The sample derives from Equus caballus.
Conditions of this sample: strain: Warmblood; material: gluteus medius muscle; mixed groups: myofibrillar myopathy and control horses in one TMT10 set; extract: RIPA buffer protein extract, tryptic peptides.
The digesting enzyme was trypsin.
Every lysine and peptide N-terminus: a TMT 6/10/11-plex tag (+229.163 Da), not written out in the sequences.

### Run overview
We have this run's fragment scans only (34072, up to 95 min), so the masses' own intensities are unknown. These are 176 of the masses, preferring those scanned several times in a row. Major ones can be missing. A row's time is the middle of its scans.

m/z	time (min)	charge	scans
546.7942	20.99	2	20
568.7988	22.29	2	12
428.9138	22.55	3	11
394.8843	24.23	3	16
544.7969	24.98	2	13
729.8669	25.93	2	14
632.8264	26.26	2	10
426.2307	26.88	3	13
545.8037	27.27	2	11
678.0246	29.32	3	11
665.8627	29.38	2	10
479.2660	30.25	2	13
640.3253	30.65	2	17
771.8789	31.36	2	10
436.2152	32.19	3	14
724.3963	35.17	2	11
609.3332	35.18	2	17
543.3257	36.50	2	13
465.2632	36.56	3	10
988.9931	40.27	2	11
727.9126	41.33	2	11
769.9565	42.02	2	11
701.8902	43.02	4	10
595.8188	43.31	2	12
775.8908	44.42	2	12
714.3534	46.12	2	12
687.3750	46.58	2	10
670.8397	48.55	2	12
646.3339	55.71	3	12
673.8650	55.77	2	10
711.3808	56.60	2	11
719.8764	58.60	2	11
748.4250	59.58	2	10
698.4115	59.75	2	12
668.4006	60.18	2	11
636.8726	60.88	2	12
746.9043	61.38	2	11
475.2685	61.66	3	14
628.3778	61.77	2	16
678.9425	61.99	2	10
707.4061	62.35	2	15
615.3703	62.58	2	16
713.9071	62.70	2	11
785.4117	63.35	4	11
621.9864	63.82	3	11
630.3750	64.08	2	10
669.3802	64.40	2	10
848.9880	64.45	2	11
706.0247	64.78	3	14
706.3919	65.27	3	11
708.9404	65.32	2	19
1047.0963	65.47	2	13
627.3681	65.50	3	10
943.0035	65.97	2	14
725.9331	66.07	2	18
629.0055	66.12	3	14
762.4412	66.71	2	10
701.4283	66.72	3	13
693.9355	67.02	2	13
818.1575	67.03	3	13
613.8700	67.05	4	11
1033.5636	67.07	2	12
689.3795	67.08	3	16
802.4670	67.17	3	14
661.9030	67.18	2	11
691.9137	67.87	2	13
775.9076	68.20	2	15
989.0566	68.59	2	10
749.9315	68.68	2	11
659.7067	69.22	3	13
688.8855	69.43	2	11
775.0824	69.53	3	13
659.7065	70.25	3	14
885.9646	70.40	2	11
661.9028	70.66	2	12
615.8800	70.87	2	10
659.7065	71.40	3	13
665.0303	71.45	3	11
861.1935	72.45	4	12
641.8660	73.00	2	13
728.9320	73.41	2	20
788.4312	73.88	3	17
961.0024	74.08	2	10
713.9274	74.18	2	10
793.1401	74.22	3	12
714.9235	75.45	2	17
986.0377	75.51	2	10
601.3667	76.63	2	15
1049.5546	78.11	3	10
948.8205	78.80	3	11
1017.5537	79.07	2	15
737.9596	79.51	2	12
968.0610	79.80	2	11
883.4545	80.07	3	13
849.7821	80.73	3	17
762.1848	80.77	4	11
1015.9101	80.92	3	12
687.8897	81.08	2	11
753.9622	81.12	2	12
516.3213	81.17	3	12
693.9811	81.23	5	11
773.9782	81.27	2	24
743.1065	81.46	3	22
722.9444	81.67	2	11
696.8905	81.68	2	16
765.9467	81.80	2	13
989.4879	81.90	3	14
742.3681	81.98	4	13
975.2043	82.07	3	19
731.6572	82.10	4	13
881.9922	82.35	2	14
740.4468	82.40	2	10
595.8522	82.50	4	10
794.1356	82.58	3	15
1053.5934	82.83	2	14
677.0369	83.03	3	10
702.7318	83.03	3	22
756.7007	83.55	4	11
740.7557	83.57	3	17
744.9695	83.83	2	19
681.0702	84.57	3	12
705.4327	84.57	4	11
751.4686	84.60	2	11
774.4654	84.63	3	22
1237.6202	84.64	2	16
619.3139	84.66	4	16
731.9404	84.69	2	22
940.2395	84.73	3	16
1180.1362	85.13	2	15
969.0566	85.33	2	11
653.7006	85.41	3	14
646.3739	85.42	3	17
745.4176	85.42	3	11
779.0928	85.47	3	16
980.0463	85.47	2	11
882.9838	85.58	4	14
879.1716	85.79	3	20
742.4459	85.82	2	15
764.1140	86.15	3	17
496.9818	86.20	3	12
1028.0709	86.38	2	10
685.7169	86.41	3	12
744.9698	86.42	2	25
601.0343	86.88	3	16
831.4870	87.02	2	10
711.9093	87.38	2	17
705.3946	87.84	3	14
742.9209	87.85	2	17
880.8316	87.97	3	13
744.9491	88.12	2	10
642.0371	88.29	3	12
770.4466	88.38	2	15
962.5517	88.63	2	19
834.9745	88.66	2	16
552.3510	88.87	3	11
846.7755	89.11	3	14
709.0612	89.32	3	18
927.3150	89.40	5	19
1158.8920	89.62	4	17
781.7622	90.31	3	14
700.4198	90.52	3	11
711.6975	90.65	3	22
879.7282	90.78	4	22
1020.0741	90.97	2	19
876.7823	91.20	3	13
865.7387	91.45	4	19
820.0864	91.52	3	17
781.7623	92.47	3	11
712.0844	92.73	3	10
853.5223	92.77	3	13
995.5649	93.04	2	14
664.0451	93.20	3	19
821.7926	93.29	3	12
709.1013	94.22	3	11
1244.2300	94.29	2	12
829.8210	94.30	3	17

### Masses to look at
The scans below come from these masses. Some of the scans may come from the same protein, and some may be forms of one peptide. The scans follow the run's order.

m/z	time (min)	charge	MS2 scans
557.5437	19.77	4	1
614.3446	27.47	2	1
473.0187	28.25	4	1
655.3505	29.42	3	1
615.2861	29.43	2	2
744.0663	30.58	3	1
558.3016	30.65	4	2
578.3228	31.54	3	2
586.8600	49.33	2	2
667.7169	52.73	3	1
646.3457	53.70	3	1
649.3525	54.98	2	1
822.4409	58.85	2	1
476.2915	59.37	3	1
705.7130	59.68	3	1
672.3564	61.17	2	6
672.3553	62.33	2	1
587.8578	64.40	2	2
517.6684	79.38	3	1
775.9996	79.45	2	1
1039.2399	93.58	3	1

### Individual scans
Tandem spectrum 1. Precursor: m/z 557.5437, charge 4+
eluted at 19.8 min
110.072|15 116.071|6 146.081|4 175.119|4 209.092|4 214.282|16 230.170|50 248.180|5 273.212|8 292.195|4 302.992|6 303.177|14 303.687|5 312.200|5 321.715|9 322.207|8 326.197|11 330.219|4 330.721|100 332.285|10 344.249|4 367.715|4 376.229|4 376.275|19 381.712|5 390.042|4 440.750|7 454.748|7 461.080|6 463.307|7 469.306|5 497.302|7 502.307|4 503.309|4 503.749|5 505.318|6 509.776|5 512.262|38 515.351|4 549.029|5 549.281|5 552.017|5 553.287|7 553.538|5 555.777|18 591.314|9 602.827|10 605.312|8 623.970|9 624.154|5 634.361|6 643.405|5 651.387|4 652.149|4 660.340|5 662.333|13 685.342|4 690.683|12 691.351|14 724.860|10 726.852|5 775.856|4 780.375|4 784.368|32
Fragment ions: y1+ (376.275); y3++ (330.721); y6++ (509.776); y8++ (602.827); y9++ (660.340); y10++ (724.860); b3+ (651.387); b3++ (326.197); b5++ (454.748); b6++ (512.262); b7++ (555.777); b8++ (605.312); b9++ (662.333); b10++ (726.852); b11++ (784.368); y2-NH3+ (515.351); y3-NH3+ (643.405); y3-NH3++ (322.207); y11-NH3++ (780.375); b2-NH3+ (497.302); b3-NH3+ (634.361); b4-NH3++ (381.712); b6-NH3++ (503.749); b11-NH3++ (775.856); precursor-NH3++++ (553.287); immonium H (110.072); tag ion (230.170); precursor-NH3++++ isotope (553.538)
Peptide call: RQHQEDSVNEDQRK, 99%

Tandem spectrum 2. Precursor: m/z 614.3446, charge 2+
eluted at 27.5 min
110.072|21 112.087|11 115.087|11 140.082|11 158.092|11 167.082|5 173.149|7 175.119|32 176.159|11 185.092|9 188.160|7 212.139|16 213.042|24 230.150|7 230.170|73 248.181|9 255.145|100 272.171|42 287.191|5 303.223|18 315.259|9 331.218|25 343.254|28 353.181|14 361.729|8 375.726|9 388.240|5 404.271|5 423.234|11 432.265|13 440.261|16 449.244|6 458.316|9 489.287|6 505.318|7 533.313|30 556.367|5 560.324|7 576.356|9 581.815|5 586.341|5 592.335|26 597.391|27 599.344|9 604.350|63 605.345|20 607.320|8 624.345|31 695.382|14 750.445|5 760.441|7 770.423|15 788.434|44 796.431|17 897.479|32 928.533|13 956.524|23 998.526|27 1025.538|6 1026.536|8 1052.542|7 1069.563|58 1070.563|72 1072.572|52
Fragment ions: y1+ (175.119); y2+ (272.171); y4+ (440.261); y6+ (624.345); y7+ (695.382); y8+ (796.431); y9+ (897.479); y9++ (449.244); b1+ (331.218); b2+ (432.265); b3+ (533.313); b4+ (604.350); b6+ (788.434); b8+ (956.524); y1-NH3+ (158.092); y2-NH3+ (255.145); y4-NH3+ (423.234); y6-NH3+ (607.320); b4-H2O+ (586.341); b6-H2O+ (770.423); a1+ (303.223); a2+ (404.271); a3+ (505.318); a4+ (576.356); a6+ (760.441); a8+ (928.533); precursor-H2O++ (605.345); int(PS-H2O) (167.082); int(PS) (185.092); int(APSP) (353.181); immonium R-NH3 (112.087); tag ion (230.170)
Peptide call: TTTAPSPAPR, 99%

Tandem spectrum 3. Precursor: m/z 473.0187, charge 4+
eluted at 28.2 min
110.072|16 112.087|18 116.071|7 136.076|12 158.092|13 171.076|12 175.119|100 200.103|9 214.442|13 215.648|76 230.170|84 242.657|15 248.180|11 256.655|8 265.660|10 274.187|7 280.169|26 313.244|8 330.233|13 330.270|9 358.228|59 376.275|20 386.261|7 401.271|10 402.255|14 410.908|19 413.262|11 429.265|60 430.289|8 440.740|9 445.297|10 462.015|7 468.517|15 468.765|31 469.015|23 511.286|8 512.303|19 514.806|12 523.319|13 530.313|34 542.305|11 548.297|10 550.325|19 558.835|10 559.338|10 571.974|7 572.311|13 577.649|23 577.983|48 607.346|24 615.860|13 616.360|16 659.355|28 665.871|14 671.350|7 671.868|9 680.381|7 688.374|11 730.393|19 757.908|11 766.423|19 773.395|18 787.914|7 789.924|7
Fragment ions: y1+ (175.119); y3+ (430.289); y3++ (215.648); y4++ (280.169); y5+ (688.374); y6++ (523.319); y7++ (558.835); y8++ (615.860); y8+++ (410.908); y9++ (680.381); y11++ (766.423); y11+++ (511.286); b1+ (358.228); b2+ (429.265); b3+ (530.313); b4+ (659.355); b5+ (773.395); b8++ (665.871); b9++ (730.393); y1-NH3+ (158.092); y3-NH3+ (413.262); y4-NH3+ (542.305); y5-NH3+ (671.350); y6-NH3++ (514.806); y7-NH3++ (550.325); y8-NH3++ (607.346); y9-NH3++ (671.868); y11-NH3++ (757.908); b3-H2O+ (512.303); a1+ (330.233); a2+ (401.271); precursor-H2O++++ (468.517); precursor-NH3++++ (468.765); immonium R-NH3 (112.087); tag ion (230.170); precursor-NH3++++ isotope (469.015); y7++ isotope (559.338); y8++ isotope (616.360)
Peptide call: QATENAKEEVRR, 99%

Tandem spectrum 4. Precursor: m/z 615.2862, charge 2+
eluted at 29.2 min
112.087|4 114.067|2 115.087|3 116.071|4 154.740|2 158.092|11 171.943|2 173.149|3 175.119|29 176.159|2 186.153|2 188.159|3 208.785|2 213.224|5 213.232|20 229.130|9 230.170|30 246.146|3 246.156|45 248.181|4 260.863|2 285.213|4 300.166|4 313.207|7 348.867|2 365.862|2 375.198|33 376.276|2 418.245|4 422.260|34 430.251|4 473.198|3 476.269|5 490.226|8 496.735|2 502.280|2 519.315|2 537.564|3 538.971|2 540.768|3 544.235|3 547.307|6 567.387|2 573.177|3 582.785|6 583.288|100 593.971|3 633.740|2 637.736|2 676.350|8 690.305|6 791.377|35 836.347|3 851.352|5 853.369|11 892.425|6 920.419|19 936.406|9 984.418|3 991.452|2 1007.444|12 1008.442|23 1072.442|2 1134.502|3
Fragment ions: y1+ (175.119); y2+ (246.156); y3+ (375.198); y4+ (490.226); y6+ (690.305); y7+ (853.369); b6+ (984.418); y1-NH3+ (158.092); y2-NH3+ (229.130); y4-NH3+ (473.198); y7-NH3+ (836.347); b2-CH4SO+ (476.269); b3-CH4SO+ (547.307); b4-CH4SO+ (676.350); b5-CH4SO+ (791.377); b6-CH4SO+ (920.419); b7-CH4SO+ (991.452); precursor-CH4SO++ (583.288); immonium R-NH3 (112.087); tag ion (230.170)
Peptide call: M[Oxidation]YAEDEAR, 99%

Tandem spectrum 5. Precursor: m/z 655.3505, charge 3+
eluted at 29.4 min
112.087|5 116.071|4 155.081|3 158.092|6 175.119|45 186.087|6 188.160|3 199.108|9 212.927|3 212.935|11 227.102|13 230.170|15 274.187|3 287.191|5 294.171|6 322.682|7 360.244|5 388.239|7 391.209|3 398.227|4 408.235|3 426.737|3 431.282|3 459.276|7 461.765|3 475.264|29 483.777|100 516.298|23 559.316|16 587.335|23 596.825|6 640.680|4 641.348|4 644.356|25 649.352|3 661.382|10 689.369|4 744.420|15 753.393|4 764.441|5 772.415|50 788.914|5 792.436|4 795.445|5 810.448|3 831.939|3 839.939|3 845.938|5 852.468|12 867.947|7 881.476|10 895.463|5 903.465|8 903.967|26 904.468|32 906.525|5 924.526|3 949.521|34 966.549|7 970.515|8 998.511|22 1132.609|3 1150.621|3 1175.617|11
Fragment ions: y1+ (175.119); y2+ (274.187); y5+ (559.316); y9+ (966.549); y9++ (483.777); y11++ (596.825); y13++ (689.369); y15++ (753.393); y16++ (788.914); b1+ (287.191); b2+ (388.239); b3+ (459.276); b4+ (516.298); b5+ (587.335); b6+ (644.356); b7+ (772.415); b9+ (998.511); b16++ (845.938); y1-NH3+ (158.092); y7-NH3+ (795.445); y7-NH3++ (398.227); y8-NH3+ (852.468); y8-NH3++ (426.737); y9-NH3+ (949.521); y9-NH3++ (475.264); y11-NH3+ (1175.617); a2+ (360.244); a3+ (431.282); a7+ (744.420); a9+ (970.515); precursor-H2O+++ (649.352); int(PG) (155.081); int(GQ) (186.087); int(PT) (199.108); int(PE) (227.102); int(PGPR) (408.235); immonium R-NH3 (112.087); tag ion (230.170)
Peptide call: GTAGAGQPEPGPRPTSVR, 99%

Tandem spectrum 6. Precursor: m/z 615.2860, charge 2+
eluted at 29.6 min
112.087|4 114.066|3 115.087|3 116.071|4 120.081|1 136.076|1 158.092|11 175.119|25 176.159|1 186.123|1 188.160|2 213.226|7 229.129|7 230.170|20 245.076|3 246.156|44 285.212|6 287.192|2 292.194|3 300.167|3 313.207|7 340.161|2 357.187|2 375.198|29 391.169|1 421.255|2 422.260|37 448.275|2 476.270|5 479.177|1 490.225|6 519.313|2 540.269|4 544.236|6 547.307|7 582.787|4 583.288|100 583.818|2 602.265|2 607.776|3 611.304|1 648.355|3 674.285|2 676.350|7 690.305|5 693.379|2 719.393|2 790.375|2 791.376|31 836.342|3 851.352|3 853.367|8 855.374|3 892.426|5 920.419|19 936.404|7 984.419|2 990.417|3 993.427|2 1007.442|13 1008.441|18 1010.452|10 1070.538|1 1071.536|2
Same precursor as scan 4 and at about the same time. The peaks in common include that scan's b6+, y1+, y2+, y3+, y4+, y6+ and y7+.
Fragment ions: y1+ (175.119); y2+ (246.156); y3+ (375.198); y4+ (490.225); y6+ (690.305); y7+ (853.367); b2+ (540.269); b3+ (611.304); b5+ (855.374); b6+ (984.419); y1-NH3+ (158.092); y2-NH3+ (229.129); y3-H2O+ (357.187); y7-NH3+ (836.342); b2-CH4SO+ (476.270); b3-CH4SO+ (547.307); b4-CH4SO+ (676.350); b5-CH4SO+ (791.376); b6-CH4SO+ (920.419); precursor-CH4SO++ (583.288); int(YAED) (479.177); immonium R-NH3 (112.087); immonium Y (136.076); tag ion (230.170)
Peptide call: M[Oxidation]YAEDEAR, 99%

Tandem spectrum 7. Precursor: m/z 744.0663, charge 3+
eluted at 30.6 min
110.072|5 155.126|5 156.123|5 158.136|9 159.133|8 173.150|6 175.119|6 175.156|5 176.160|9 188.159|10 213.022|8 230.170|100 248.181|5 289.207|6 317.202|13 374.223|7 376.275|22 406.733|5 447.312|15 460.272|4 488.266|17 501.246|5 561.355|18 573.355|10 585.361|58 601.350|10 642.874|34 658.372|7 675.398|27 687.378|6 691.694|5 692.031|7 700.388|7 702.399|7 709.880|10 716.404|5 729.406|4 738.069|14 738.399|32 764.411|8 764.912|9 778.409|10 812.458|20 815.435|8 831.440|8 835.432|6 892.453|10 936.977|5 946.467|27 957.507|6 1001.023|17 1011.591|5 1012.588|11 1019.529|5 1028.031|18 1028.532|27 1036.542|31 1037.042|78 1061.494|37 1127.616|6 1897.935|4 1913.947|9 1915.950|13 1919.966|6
Fragment ions: y1+ (376.275); y2+ (447.312); y3+ (561.355); y4+ (675.398); y5+ (812.458); y5++ (406.733); y6++ (585.361); y7++ (642.874); y8++ (700.388); y9++ (764.912); y10++ (815.435); y13++ (957.507); b1+ (317.202); b2+ (374.223); b3+ (488.266); b4+ (601.350); b5+ (702.399); b6+ (831.440); b7+ (946.467); b8+ (1061.494); b9++ (709.880); b10++ (778.409); b11++ (835.432); b12++ (892.453); y4-NH3+ (658.372); a1+ (289.207); a3+ (460.272); a4+ (573.355); precursor-H2O+++ (738.069); precursor-NH3+++ (738.399); immonium H (110.072); tag ion (230.170)
Peptide call: SGNLTEDDKHNNAK, 99%

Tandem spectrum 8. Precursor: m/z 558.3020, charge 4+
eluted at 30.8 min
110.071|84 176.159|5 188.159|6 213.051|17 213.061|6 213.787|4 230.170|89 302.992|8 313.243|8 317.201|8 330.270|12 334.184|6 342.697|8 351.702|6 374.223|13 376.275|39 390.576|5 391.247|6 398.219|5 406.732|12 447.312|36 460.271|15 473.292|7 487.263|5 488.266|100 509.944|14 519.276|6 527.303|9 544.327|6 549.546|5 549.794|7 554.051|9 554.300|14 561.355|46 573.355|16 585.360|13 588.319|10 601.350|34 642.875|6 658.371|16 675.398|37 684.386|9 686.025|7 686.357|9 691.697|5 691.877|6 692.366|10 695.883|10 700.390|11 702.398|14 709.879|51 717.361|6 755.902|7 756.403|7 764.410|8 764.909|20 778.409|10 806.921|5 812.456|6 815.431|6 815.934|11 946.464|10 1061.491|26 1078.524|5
Same neutral mass as scan 7, at another charge and at about the same time. Shared peaks include scan 7's y4+, y5+, y5++, y6++, y7++, y8++, y9++ and y10++.
Fragment ions: y1+ (376.275); y2+ (447.312); y3+ (561.355); y4+ (675.398); y5+ (812.456); y5++ (406.732); y6++ (585.360); y6+++ (390.576); y7++ (642.875); y8++ (700.390); y9++ (764.909); y10++ (815.431); b1+ (317.201); b2+ (374.223); b3+ (488.266); b4+ (601.350); b5+ (702.398); b7+ (946.464); b8+ (1061.491); b9++ (709.879); b10++ (778.409); b10+++ (519.276); y3-NH3+ (544.327); y4-NH3+ (658.371); y5-NH3++ (398.219); y8-NH3++ (691.877); y9-H2O++ (755.902); y9-NH3++ (756.403); y10-NH3++ (806.921); b5-H2O+ (684.386); a3+ (460.271); a4+ (573.355); precursor-NH3++++ (554.051); int(DK) (473.292); int(DDK) (588.319); int(EDDK) (717.361); immonium H (110.071); tag ion (230.170); precursor-NH3++++ isotope (554.300); y10++ isotope (815.934)
Peptide call: SGNLTEDDKHNNAK, 99%

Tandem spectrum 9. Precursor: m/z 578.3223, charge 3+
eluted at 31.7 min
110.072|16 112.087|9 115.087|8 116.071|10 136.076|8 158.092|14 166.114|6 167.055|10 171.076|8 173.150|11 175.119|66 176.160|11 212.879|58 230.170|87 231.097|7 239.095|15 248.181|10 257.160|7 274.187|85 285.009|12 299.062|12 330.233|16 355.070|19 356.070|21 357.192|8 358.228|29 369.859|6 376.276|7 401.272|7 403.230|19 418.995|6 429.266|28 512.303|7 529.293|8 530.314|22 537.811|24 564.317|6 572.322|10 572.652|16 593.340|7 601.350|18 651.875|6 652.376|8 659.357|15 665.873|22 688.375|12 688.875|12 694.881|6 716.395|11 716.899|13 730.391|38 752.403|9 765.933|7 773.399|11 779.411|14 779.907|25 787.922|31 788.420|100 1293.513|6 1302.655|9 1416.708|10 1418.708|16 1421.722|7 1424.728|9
Compared with scan 3, this peptide measures about 156.10 Da lighter. Recurring here: scan 3's b1+, b2+, b3+, b4+, b5+, b8++, b9++ and y1+. Shifted by that mass, divided by the ion's charge: scan 3's y3+ to 274.187 (y2+ here), y8++ to 537.811 (y7++ here), y11++ to 688.375 (y10++ here).
Fragment ions: y1+ (175.119); y2+ (274.187); y3+ (403.230); y7++ (537.811); y10++ (688.375); b1+ (358.228); b2+ (429.266); b3+ (530.314); b4+ (659.357); b5+ (773.399); b7++ (601.350); b8++ (665.873); b9++ (730.391); y1-NH3+ (158.092); y2-NH3+ (257.160); y7-NH3++ (529.293); b3-H2O+ (512.303); a1+ (330.233); a2+ (401.272); precursor-H2O+++ (572.322); precursor-NH3+++ (572.652); int(TE) (231.097); immonium R-NH3 (112.087); tag ion (230.170); y10++ isotope (688.875)
Peptide call: QATENAKEEVR, 99%

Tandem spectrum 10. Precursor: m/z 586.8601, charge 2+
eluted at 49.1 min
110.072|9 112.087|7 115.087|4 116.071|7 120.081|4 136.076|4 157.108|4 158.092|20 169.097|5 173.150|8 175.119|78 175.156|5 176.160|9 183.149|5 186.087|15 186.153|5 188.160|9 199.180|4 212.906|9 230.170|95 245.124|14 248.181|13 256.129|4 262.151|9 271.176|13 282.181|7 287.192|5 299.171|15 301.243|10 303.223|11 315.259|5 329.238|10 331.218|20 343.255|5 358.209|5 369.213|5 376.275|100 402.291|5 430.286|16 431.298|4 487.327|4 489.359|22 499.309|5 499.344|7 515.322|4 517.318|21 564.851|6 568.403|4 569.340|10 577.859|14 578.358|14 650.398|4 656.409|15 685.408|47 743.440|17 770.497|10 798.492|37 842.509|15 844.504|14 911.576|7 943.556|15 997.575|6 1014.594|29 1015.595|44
Fragment ions: y1+ (175.119); y2+ (262.151); y6+ (656.409); y7+ (743.440); y8+ (842.509); b1+ (331.218); b2+ (430.286); b3+ (517.318); b5+ (685.408); b6+ (798.492); b7+ (911.576); y1-H2O+ (157.108); y1-NH3+ (158.092); y2-NH3+ (245.124); y3-NH3+ (358.209); y5-H2O++ (271.176); b3-H2O+ (499.309); a1+ (303.223); a2+ (402.291); a6+ (770.497); precursor-H2O++ (577.859); int(PA) (169.097); int(SPA) (256.129); int(PAL) (282.181); int(SPAL) (369.213); immonium R-NH3 (112.087); tag ion (230.170); precursor-H2O++ isotope (578.358)
Peptide call: TVSPALISR, 99%

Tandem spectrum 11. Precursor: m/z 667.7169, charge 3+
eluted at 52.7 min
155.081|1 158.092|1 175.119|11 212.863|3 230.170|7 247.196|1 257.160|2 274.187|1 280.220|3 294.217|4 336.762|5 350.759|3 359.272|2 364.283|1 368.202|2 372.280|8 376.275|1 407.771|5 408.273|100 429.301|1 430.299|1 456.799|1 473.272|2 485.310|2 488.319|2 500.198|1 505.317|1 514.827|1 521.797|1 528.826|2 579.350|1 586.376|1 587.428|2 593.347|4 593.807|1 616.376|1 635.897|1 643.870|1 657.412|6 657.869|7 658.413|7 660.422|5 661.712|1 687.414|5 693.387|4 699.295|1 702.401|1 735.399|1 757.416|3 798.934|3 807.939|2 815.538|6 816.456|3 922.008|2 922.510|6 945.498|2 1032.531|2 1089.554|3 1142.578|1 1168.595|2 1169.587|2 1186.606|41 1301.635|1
Fragment ions: y1+ (175.119); y2+ (274.187); y4+ (488.319); y5+ (616.376); y6+ (687.414); y7+ (816.456); y8+ (945.498); y9+ (1032.531); y10+ (1089.554); y11+ (1186.606); y11++ (593.807); y12+ (1301.635); b1+ (587.428); b1++ (294.217); b2++ (350.759); b3+ (815.538); b3++ (408.273); b4++ (456.799); b5++ (485.310); b6++ (528.826); b7++ (593.347); b8++ (657.869); b9++ (693.387); b10++ (757.416); b11++ (807.939); y1-NH3+ (158.092); y2-NH3+ (257.160); y11-H2O+ (1168.595); y11-NH3+ (1169.587); b11-H2O++ (798.934); precursor-H2O+++ (661.712); int(PG) (155.081); int(PGSEE) (500.198); tag ion (230.170)
Peptide call: KLDPGSEEAQTLVR, 99%

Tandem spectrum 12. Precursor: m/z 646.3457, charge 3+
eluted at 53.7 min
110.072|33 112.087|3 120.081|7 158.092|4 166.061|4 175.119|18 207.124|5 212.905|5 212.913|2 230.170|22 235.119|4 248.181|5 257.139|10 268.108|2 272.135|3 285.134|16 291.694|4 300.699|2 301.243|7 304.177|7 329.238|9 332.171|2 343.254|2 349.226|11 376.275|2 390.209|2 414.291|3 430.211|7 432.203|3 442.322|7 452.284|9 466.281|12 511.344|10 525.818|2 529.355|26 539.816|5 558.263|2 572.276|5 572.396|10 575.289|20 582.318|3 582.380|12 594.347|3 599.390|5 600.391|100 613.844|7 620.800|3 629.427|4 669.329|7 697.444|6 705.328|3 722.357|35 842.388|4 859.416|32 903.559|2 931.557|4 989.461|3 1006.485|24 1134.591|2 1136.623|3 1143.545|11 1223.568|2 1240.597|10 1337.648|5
Fragment ions: y1+ (175.119); y3+ (390.209); y5+ (575.289); y6+ (722.357); y7+ (859.416); y7++ (430.211); y8+ (1006.485); y9+ (1143.545); y9++ (572.276); y10+ (1240.597); y10++ (620.800); y11+ (1337.648); y11++ (669.329); b1+ (329.238); b2+ (442.322); b3+ (529.355); b4+ (600.391); b5+ (697.444); b7+ (931.557); b7++ (466.281); b8++ (539.816); y1-NH3+ (158.092); y2-NH3+ (272.135); y5-NH3+ (558.263); y6-NH3+ (705.328); y7-NH3+ (842.388); y8-NH3+ (989.461); y10-NH3+ (1223.568); b3-H2O+ (511.344); b4-H2O+ (582.380); a1+ (301.243); a4+ (572.396); a7+ (903.559); int(PH-CO) (207.124); int(PH) (235.119); int(HF-CO) (257.139); int(HF) (285.134); int(PPH) (332.171); int(FHF) (432.203); immonium H (110.072); immonium R-NH3 (112.087); immonium F (120.081); tag ion (230.170)
Peptide call: VLSAPPHFHFGQTNR, 99%

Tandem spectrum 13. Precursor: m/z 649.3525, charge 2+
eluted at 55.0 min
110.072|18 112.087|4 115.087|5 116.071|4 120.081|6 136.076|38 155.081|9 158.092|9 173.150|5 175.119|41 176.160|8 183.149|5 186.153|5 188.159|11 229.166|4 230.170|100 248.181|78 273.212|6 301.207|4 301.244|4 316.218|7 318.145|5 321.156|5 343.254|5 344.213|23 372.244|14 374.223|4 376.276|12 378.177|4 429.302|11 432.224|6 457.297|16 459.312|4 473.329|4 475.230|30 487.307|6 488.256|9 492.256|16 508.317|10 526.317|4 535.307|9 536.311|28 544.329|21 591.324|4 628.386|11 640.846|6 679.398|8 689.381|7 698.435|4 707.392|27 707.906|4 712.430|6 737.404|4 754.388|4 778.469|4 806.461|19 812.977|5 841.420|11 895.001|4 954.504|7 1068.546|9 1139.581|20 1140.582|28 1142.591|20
Fragment ions: y1+ (175.119); y4+ (492.256); y5+ (591.324); y6+ (754.388); y7+ (841.420); y8+ (954.504); b1+ (344.213); b2+ (457.297); b3+ (544.329); b4+ (707.392); b5+ (806.461); y1-NH3+ (158.092); y2-NH3+ (321.156); y3-NH3+ (378.177); y4-NH3+ (475.230); b3-H2O+ (526.317); b4-H2O+ (689.381); a1+ (316.218); a2+ (429.302); a4+ (679.398); a5+ (778.469); precursor-NH3++ (640.846); int(PGY) (318.145); immonium R-NH3 (112.087); immonium Y (136.076); tag ion (230.170)
Peptide call: NLSYVPGYR, 99%

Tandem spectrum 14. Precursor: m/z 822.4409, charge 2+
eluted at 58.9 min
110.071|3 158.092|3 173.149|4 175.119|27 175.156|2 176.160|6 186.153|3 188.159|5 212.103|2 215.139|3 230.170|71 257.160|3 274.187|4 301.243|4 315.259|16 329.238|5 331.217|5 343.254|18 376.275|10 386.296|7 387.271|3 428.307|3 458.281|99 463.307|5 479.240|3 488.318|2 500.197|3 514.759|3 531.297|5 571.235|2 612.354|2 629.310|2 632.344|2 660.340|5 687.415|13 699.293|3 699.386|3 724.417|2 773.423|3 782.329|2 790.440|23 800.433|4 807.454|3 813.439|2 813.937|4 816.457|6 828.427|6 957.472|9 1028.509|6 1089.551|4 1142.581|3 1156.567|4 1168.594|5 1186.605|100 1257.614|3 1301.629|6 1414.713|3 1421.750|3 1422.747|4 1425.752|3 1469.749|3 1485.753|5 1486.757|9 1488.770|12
Compared with scan 11, the neutral mass is about 357.26 Da lighter. Shared peaks include that scan's y1+, y2+, y4+, y6+, y7+, y10+, y11+ and y12+. Shifted by that mass: scan 11's b3+ to 458.281 (b2+ here).
Fragment ions: y1+ (175.119); y2+ (274.187); y3+ (387.271); y4+ (488.318); y6+ (687.415); y7+ (816.457); y10+ (1089.551); y11+ (1186.605); y12+ (1301.629); b1+ (343.254); b2+ (458.281); b4+ (612.354); b5+ (699.386); b6+ (828.427); b7+ (957.472); b8+ (1028.509); b9+ (1156.567); b10+ (1257.614); y1-NH3+ (158.092); y2-NH3+ (257.160); y11-H2O+ (1168.594); a1+ (315.259); a6+ (800.433); precursor-H2O++ (813.439); precursor-NH3++ (813.937); int(TL) (215.139); int(PGSEE) (500.197); int(PGSEEA) (571.235); tag ion (230.170)
Peptide call: LDPGSEEAQTLVR, 99%

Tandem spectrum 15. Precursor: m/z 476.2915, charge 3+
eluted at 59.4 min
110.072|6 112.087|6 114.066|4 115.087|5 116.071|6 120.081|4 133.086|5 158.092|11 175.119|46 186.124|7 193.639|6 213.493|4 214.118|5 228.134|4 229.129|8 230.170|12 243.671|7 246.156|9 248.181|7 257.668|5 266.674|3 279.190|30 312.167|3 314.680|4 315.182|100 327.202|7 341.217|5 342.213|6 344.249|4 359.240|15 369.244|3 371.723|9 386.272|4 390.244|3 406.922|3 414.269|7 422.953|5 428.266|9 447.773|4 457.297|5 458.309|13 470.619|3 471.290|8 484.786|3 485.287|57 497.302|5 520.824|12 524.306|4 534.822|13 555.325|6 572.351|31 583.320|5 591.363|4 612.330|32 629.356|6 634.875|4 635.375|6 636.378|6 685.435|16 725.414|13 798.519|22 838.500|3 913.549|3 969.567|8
Fragment ions: y1+ (175.119); y2+ (246.156); y3+ (359.240); y4+ (458.309); y5+ (572.351); y6+ (685.435); y7+ (798.519); y8+ (913.549); b1+ (386.272); b1++ (193.639); b2++ (257.668); b3+ (629.356); b3++ (315.182); b4++ (371.723); b5++ (428.266); b6+ (969.567); b6++ (485.287); b7++ (534.822); b8++ (591.363); y1-NH3+ (158.092); y2-NH3+ (229.129); y3-NH3+ (342.213); y5-NH3+ (555.325); b2-NH3+ (497.302); b3-NH3+ (612.330); b4-NH3+ (725.414); b5-NH3+ (838.500); precursor-NH3+++ (470.619); int(NV-CO) (186.124); int(NV) (214.118); int(LN) (228.134); int(LNV) (327.202); int(LLN) (341.217); immonium R-NH3 (112.087); tag ion (230.170)
Peptide call: RQDLLNVLAR, 99%

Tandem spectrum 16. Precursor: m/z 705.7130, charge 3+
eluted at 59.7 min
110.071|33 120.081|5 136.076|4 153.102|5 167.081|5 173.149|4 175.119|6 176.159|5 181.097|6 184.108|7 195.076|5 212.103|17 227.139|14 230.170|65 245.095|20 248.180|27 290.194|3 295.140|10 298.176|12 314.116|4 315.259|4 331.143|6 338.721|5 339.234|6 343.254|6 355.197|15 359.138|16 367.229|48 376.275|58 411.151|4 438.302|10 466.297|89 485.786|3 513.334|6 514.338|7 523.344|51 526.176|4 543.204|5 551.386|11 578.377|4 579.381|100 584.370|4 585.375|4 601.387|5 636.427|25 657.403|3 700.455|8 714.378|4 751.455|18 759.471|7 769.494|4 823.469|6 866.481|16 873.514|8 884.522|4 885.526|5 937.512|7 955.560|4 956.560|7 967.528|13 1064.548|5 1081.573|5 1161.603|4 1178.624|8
Fragment ions: y1+ (376.275); y2+ (523.344); y3+ (636.427); y4+ (751.455); y5+ (866.481); y6+ (967.528); y7+ (1081.573); y8+ (1178.624); b1+ (367.229); b2+ (466.297); b3+ (579.381); b3++ (290.194); b4++ (338.721); b5+ (823.469); b6+ (937.512); y7-NH3+ (1064.548); y8-NH3+ (1161.603); b5-CH4SO+ (759.471); b6-CH4SO+ (873.514); a1+ (339.234); a2+ (438.302); a3+ (551.386); int(NP-CO) (184.108); int(NP) (212.103); int(PM[Oxidation]) (245.095); int(PM[Oxidation]N) (359.138); int(PNTDD) (543.204); immonium H (110.071); immonium F (120.081); tag ion (230.170)
Peptide call: HVIPM[Oxidation]NPNTDDLFK, 99%

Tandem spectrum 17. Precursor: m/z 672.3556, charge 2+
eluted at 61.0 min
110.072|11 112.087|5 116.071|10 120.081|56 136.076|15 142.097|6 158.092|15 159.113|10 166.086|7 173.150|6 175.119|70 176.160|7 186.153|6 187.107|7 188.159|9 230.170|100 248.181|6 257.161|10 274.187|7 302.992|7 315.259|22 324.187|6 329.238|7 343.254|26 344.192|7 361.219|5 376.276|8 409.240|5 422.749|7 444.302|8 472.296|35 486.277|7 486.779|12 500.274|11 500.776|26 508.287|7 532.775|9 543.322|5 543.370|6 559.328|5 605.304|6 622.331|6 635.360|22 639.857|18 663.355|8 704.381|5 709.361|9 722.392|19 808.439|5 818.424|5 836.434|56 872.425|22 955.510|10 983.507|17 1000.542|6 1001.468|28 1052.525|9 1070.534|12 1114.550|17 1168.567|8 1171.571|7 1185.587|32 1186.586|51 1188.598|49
Fragment ions: y1+ (175.119); y2+ (274.187); y3+ (361.219); y4+ (508.287); y5+ (622.331); y6+ (709.361); y7+ (872.425); y8+ (1001.468); b1+ (343.254); b2+ (472.296); b3+ (635.360); b4+ (722.392); b5+ (836.434); b6+ (983.507); b7+ (1070.534); y1-NH3+ (158.092); y2-NH3+ (257.161); y3-NH3+ (344.192); y5-NH3+ (605.304); b4-H2O+ (704.381); b5-H2O+ (818.424); b7-H2O+ (1052.525); a1+ (315.259); a2+ (444.302); a5+ (808.439); a6+ (955.510); precursor-H2O++ (663.355); int(SV-CO) (159.113); int(SV) (187.107); immonium R-NH3 (112.087); immonium F (120.081); immonium Y (136.076); tag ion (230.170)
Peptide call: LEYSNFSVR, 99%

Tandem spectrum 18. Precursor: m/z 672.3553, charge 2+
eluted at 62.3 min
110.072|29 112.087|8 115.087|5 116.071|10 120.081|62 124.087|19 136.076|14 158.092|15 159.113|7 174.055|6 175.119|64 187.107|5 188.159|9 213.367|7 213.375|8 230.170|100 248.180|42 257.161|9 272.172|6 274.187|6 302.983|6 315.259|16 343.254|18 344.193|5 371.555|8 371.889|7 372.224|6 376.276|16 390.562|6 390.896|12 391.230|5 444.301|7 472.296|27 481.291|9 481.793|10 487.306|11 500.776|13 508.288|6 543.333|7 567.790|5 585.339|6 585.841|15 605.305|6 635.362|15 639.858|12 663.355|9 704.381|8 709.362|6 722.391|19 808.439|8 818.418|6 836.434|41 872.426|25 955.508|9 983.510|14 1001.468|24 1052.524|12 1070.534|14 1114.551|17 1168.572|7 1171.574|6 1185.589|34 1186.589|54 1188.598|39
The same precursor as scan 17. Recurring here: scan 17's b6+, b7+, y1+, y2+, y4+, y6+, y7+ and y8+.
Fragment ions: y1+ (175.119); y2+ (274.187); y4+ (508.288); y6+ (709.362); y7+ (872.426); y8+ (1001.468); b1+ (343.254); b2+ (472.296); b3+ (635.362); b4+ (722.391); b5+ (836.434); b6+ (983.510); b7+ (1070.534); y1-NH3+ (158.092); y2-NH3+ (257.161); y3-NH3+ (344.193); y5-NH3+ (605.305); b4-H2O+ (704.381); b5-H2O+ (818.418); b7-H2O+ (1052.524); a1+ (315.259); a2+ (444.301); a5+ (808.439); a6+ (955.508); precursor-H2O++ (663.355); int(SV-CO) (159.113); int(SV) (187.107); immonium R-NH3 (112.087); immonium F (120.081); immonium Y (136.076); tag ion (230.170)
Peptide call: LEYSNFSVR, 99%

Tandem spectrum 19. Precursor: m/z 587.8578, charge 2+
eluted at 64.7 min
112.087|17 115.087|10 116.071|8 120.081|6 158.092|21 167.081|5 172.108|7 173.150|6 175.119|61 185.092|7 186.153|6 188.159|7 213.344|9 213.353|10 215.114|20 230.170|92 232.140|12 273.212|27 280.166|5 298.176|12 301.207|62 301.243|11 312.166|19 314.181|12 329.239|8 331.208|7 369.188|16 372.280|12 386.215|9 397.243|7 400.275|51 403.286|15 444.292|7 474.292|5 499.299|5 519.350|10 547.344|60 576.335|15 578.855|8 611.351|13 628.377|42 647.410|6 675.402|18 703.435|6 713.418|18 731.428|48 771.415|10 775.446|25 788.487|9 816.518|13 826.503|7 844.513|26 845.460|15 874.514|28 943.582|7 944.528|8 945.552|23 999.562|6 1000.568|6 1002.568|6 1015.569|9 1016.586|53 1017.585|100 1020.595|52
Fragment ions: -
Peptide call: no reliable match

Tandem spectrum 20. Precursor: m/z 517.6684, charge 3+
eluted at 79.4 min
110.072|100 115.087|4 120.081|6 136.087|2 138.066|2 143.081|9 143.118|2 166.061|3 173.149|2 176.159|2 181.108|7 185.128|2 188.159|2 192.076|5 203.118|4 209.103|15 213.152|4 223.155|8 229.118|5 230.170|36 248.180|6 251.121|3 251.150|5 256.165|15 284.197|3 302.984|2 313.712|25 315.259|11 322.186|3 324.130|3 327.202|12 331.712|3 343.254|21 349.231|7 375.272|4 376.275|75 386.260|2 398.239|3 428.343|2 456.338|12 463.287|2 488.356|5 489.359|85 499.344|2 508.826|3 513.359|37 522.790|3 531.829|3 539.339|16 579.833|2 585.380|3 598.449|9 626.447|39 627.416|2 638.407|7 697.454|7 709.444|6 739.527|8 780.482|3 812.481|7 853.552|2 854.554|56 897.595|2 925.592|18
Fragment ions: y1+ (376.275); y2+ (489.359); y3++ (313.712); y4+ (697.454); y4++ (349.231); y5+ (812.481); y6++ (463.287); b1+ (343.254); b2+ (456.338); b3+ (513.359); b4+ (626.447); b5+ (739.527); b6+ (854.554); b7+ (925.592); b8++ (531.829); y8-H2O++ (539.339); a1+ (315.259); a2+ (428.343); a4+ (598.449); a7+ (897.595); int(AH-CO) (181.108); int(AH) (209.103); int(HL-CO) (223.155); int(LD) (229.118); int(HL) (251.150); int(LGL) (284.197); int(AHL) (322.186); int(DAH) (324.130); immonium H (110.072); tag ion (230.170)
Peptide call: ILGLLDAHLK, 99%

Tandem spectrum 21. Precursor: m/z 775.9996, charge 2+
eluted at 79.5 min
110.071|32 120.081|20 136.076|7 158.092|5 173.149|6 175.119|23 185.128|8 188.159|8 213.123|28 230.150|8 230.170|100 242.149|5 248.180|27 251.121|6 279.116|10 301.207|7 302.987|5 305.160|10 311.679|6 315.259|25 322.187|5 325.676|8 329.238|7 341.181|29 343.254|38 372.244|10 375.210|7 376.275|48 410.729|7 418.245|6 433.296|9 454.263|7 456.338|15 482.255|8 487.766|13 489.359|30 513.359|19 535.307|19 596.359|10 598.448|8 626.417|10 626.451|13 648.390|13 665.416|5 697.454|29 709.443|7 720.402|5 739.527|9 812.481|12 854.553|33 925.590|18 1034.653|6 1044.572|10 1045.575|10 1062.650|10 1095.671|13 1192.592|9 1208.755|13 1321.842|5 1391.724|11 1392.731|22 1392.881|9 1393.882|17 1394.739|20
The same neutral mass as scan 20, at another charge and at about the same time. The peaks in common include scan 20's b3+, b5+, b6+, b7+, y1+, y2+, y4+ and y5+.
Fragment ions: y1+ (376.275); y2+ (489.359); y3+ (626.417); y4+ (697.454); y5+ (812.481); y8+ (1095.671); y9+ (1208.755); b1+ (343.254); b2+ (456.338); b3+ (513.359); b5+ (739.527); b6+ (854.553); b7+ (925.590); b8+ (1062.650); a1+ (315.259); a8+ (1034.653); int(AHL) (322.187); immonium H (110.071); tag ion (230.170)
Peptide call: ILGLLDAHLK, 99%

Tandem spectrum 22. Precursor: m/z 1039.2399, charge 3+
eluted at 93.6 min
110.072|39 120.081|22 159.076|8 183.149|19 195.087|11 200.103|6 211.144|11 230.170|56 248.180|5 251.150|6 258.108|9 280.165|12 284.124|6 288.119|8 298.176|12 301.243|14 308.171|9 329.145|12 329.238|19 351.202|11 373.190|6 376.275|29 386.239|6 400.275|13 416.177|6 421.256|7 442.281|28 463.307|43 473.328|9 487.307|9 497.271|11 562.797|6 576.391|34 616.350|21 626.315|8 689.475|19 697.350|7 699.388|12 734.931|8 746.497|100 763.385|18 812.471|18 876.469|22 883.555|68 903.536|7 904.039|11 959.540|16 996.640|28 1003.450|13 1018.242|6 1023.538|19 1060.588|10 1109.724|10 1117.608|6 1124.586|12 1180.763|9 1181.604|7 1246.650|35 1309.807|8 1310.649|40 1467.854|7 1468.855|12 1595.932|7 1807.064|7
Fragment ions: y1+ (376.275); y2+ (463.307); y3+ (576.391); y4+ (689.475); y5+ (746.497); y6+ (883.555); y6++ (442.281); y7+ (996.640); y8+ (1109.724); y9+ (1180.763); y10+ (1309.807); y13+ (1595.932); y15++ (903.536); b1+ (329.238); b2+ (400.275); b3+ (487.307); b4+ (616.350); b5+ (763.385); b6+ (876.469); b7+ (1023.538); b8+ (1124.586); b9+ (1181.604); b10+ (1310.649); y16-NH3++ (959.540); b5-CH4SO+ (699.388); b6-CH4SO+ (812.471); b8-CH4SO+ (1060.588); b9-CH4SO+ (1117.608); b10-CH4SO+ (1246.650); a1+ (301.243); int(AS) (159.076); int(PI-CO) (183.149); int(HG) (195.087); int(AQ) (200.103); int(PI) (211.144); int(LH) (251.150); int(QE) (258.108); int(PIS-H2O) (280.165); int(GEP) (284.124); int(ASE) (288.119); int(PIS) (298.176); int(LHG) (308.171); int(AQE) (329.145); int(SAQE) (416.177); int(LLHG) (421.256); int(PISAQ) (497.271); int(PISAQE) (626.315); immonium H (110.072); immonium F (120.081); tag ion (230.170); y15++ isotope (904.039)
Peptide call: VASEM[Oxidation]LFTGEPISAQEALLHGLLSK, 99%

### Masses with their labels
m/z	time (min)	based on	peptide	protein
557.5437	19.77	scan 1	RQHQEDSVNEDQRK	LMO7
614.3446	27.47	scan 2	TTTAPSPAPR	LMO7
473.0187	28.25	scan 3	QATENAKEEVRR	EEF1G
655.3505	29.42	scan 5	GTAGAGQPEPGPRPTSVR	ECHDC3
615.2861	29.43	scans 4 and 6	M[Oxidation]YAEDEAR	ACYP2
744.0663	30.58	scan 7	SGNLTEDDKHNNAK	PLS3
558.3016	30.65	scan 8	SGNLTEDDKHNNAK	PLS3
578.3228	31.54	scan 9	QATENAKEEVR	EEF1G
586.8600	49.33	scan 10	TVSPALISR	CAND1
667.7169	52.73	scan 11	KLDPGSEEAQTLVR	EEF1G
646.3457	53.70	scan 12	VLSAPPHFHFGQTNR	EEF1G
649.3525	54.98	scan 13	NLSYVPGYR	LMO7
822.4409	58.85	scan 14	LDPGSEEAQTLVR	EEF1G
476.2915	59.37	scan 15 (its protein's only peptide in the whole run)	RQDLLNVLAR	CCDC47 (rests on one peptide)
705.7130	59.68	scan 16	HVIPM[Oxidation]NPNTDDLFK	PLS3
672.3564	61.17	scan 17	LEYSNFSVR	ACYP2
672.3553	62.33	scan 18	LEYSNFSVR	ACYP2
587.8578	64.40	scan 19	not assigned	-
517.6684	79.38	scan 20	ILGLLDAHLK	EEF1G
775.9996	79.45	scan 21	ILGLLDAHLK	EEF1G
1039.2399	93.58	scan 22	VASEM[Oxidation]LFTGEPISAQEALLHGLLSK	ECHDC3

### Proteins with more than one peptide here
- Scans 1, 2 and 13: 3 peptides of LIM domain 7 (LMO7, A0A3Q2H949). These scans cover residues 524-532, 1364-1377 and 1618-1627 of its 1720 residues.
- Scans 3, 9, 11, 12, 14, 20 and 21: 6 peptides of Elongation factor 1-gamma (EEF1G, A2Q127). These scans cover residues 31-45, 126-147 and 401-414 of its 437 residues.
- Scans 4, 6, 17 and 18: 2 peptides of Acylphosphatase-2 (ACYP2, P00818). These scans cover residues 25-32 and 90-98 of its 99 residues.
- Scans 5 and 22: 2 peptides of Enoyl-CoA hydratase domain-containing protein 3, mitochondrial (ECHDC3, A0A5F5PHP4). These scans cover residues 35-52 and 213-237 of its 315 residues.
- Scans 7, 8 and 16: 2 peptides of Plastin-3 (PLS3, F7AGA5). These scans cover residues 145-158 and 583-596 of its 639 residues.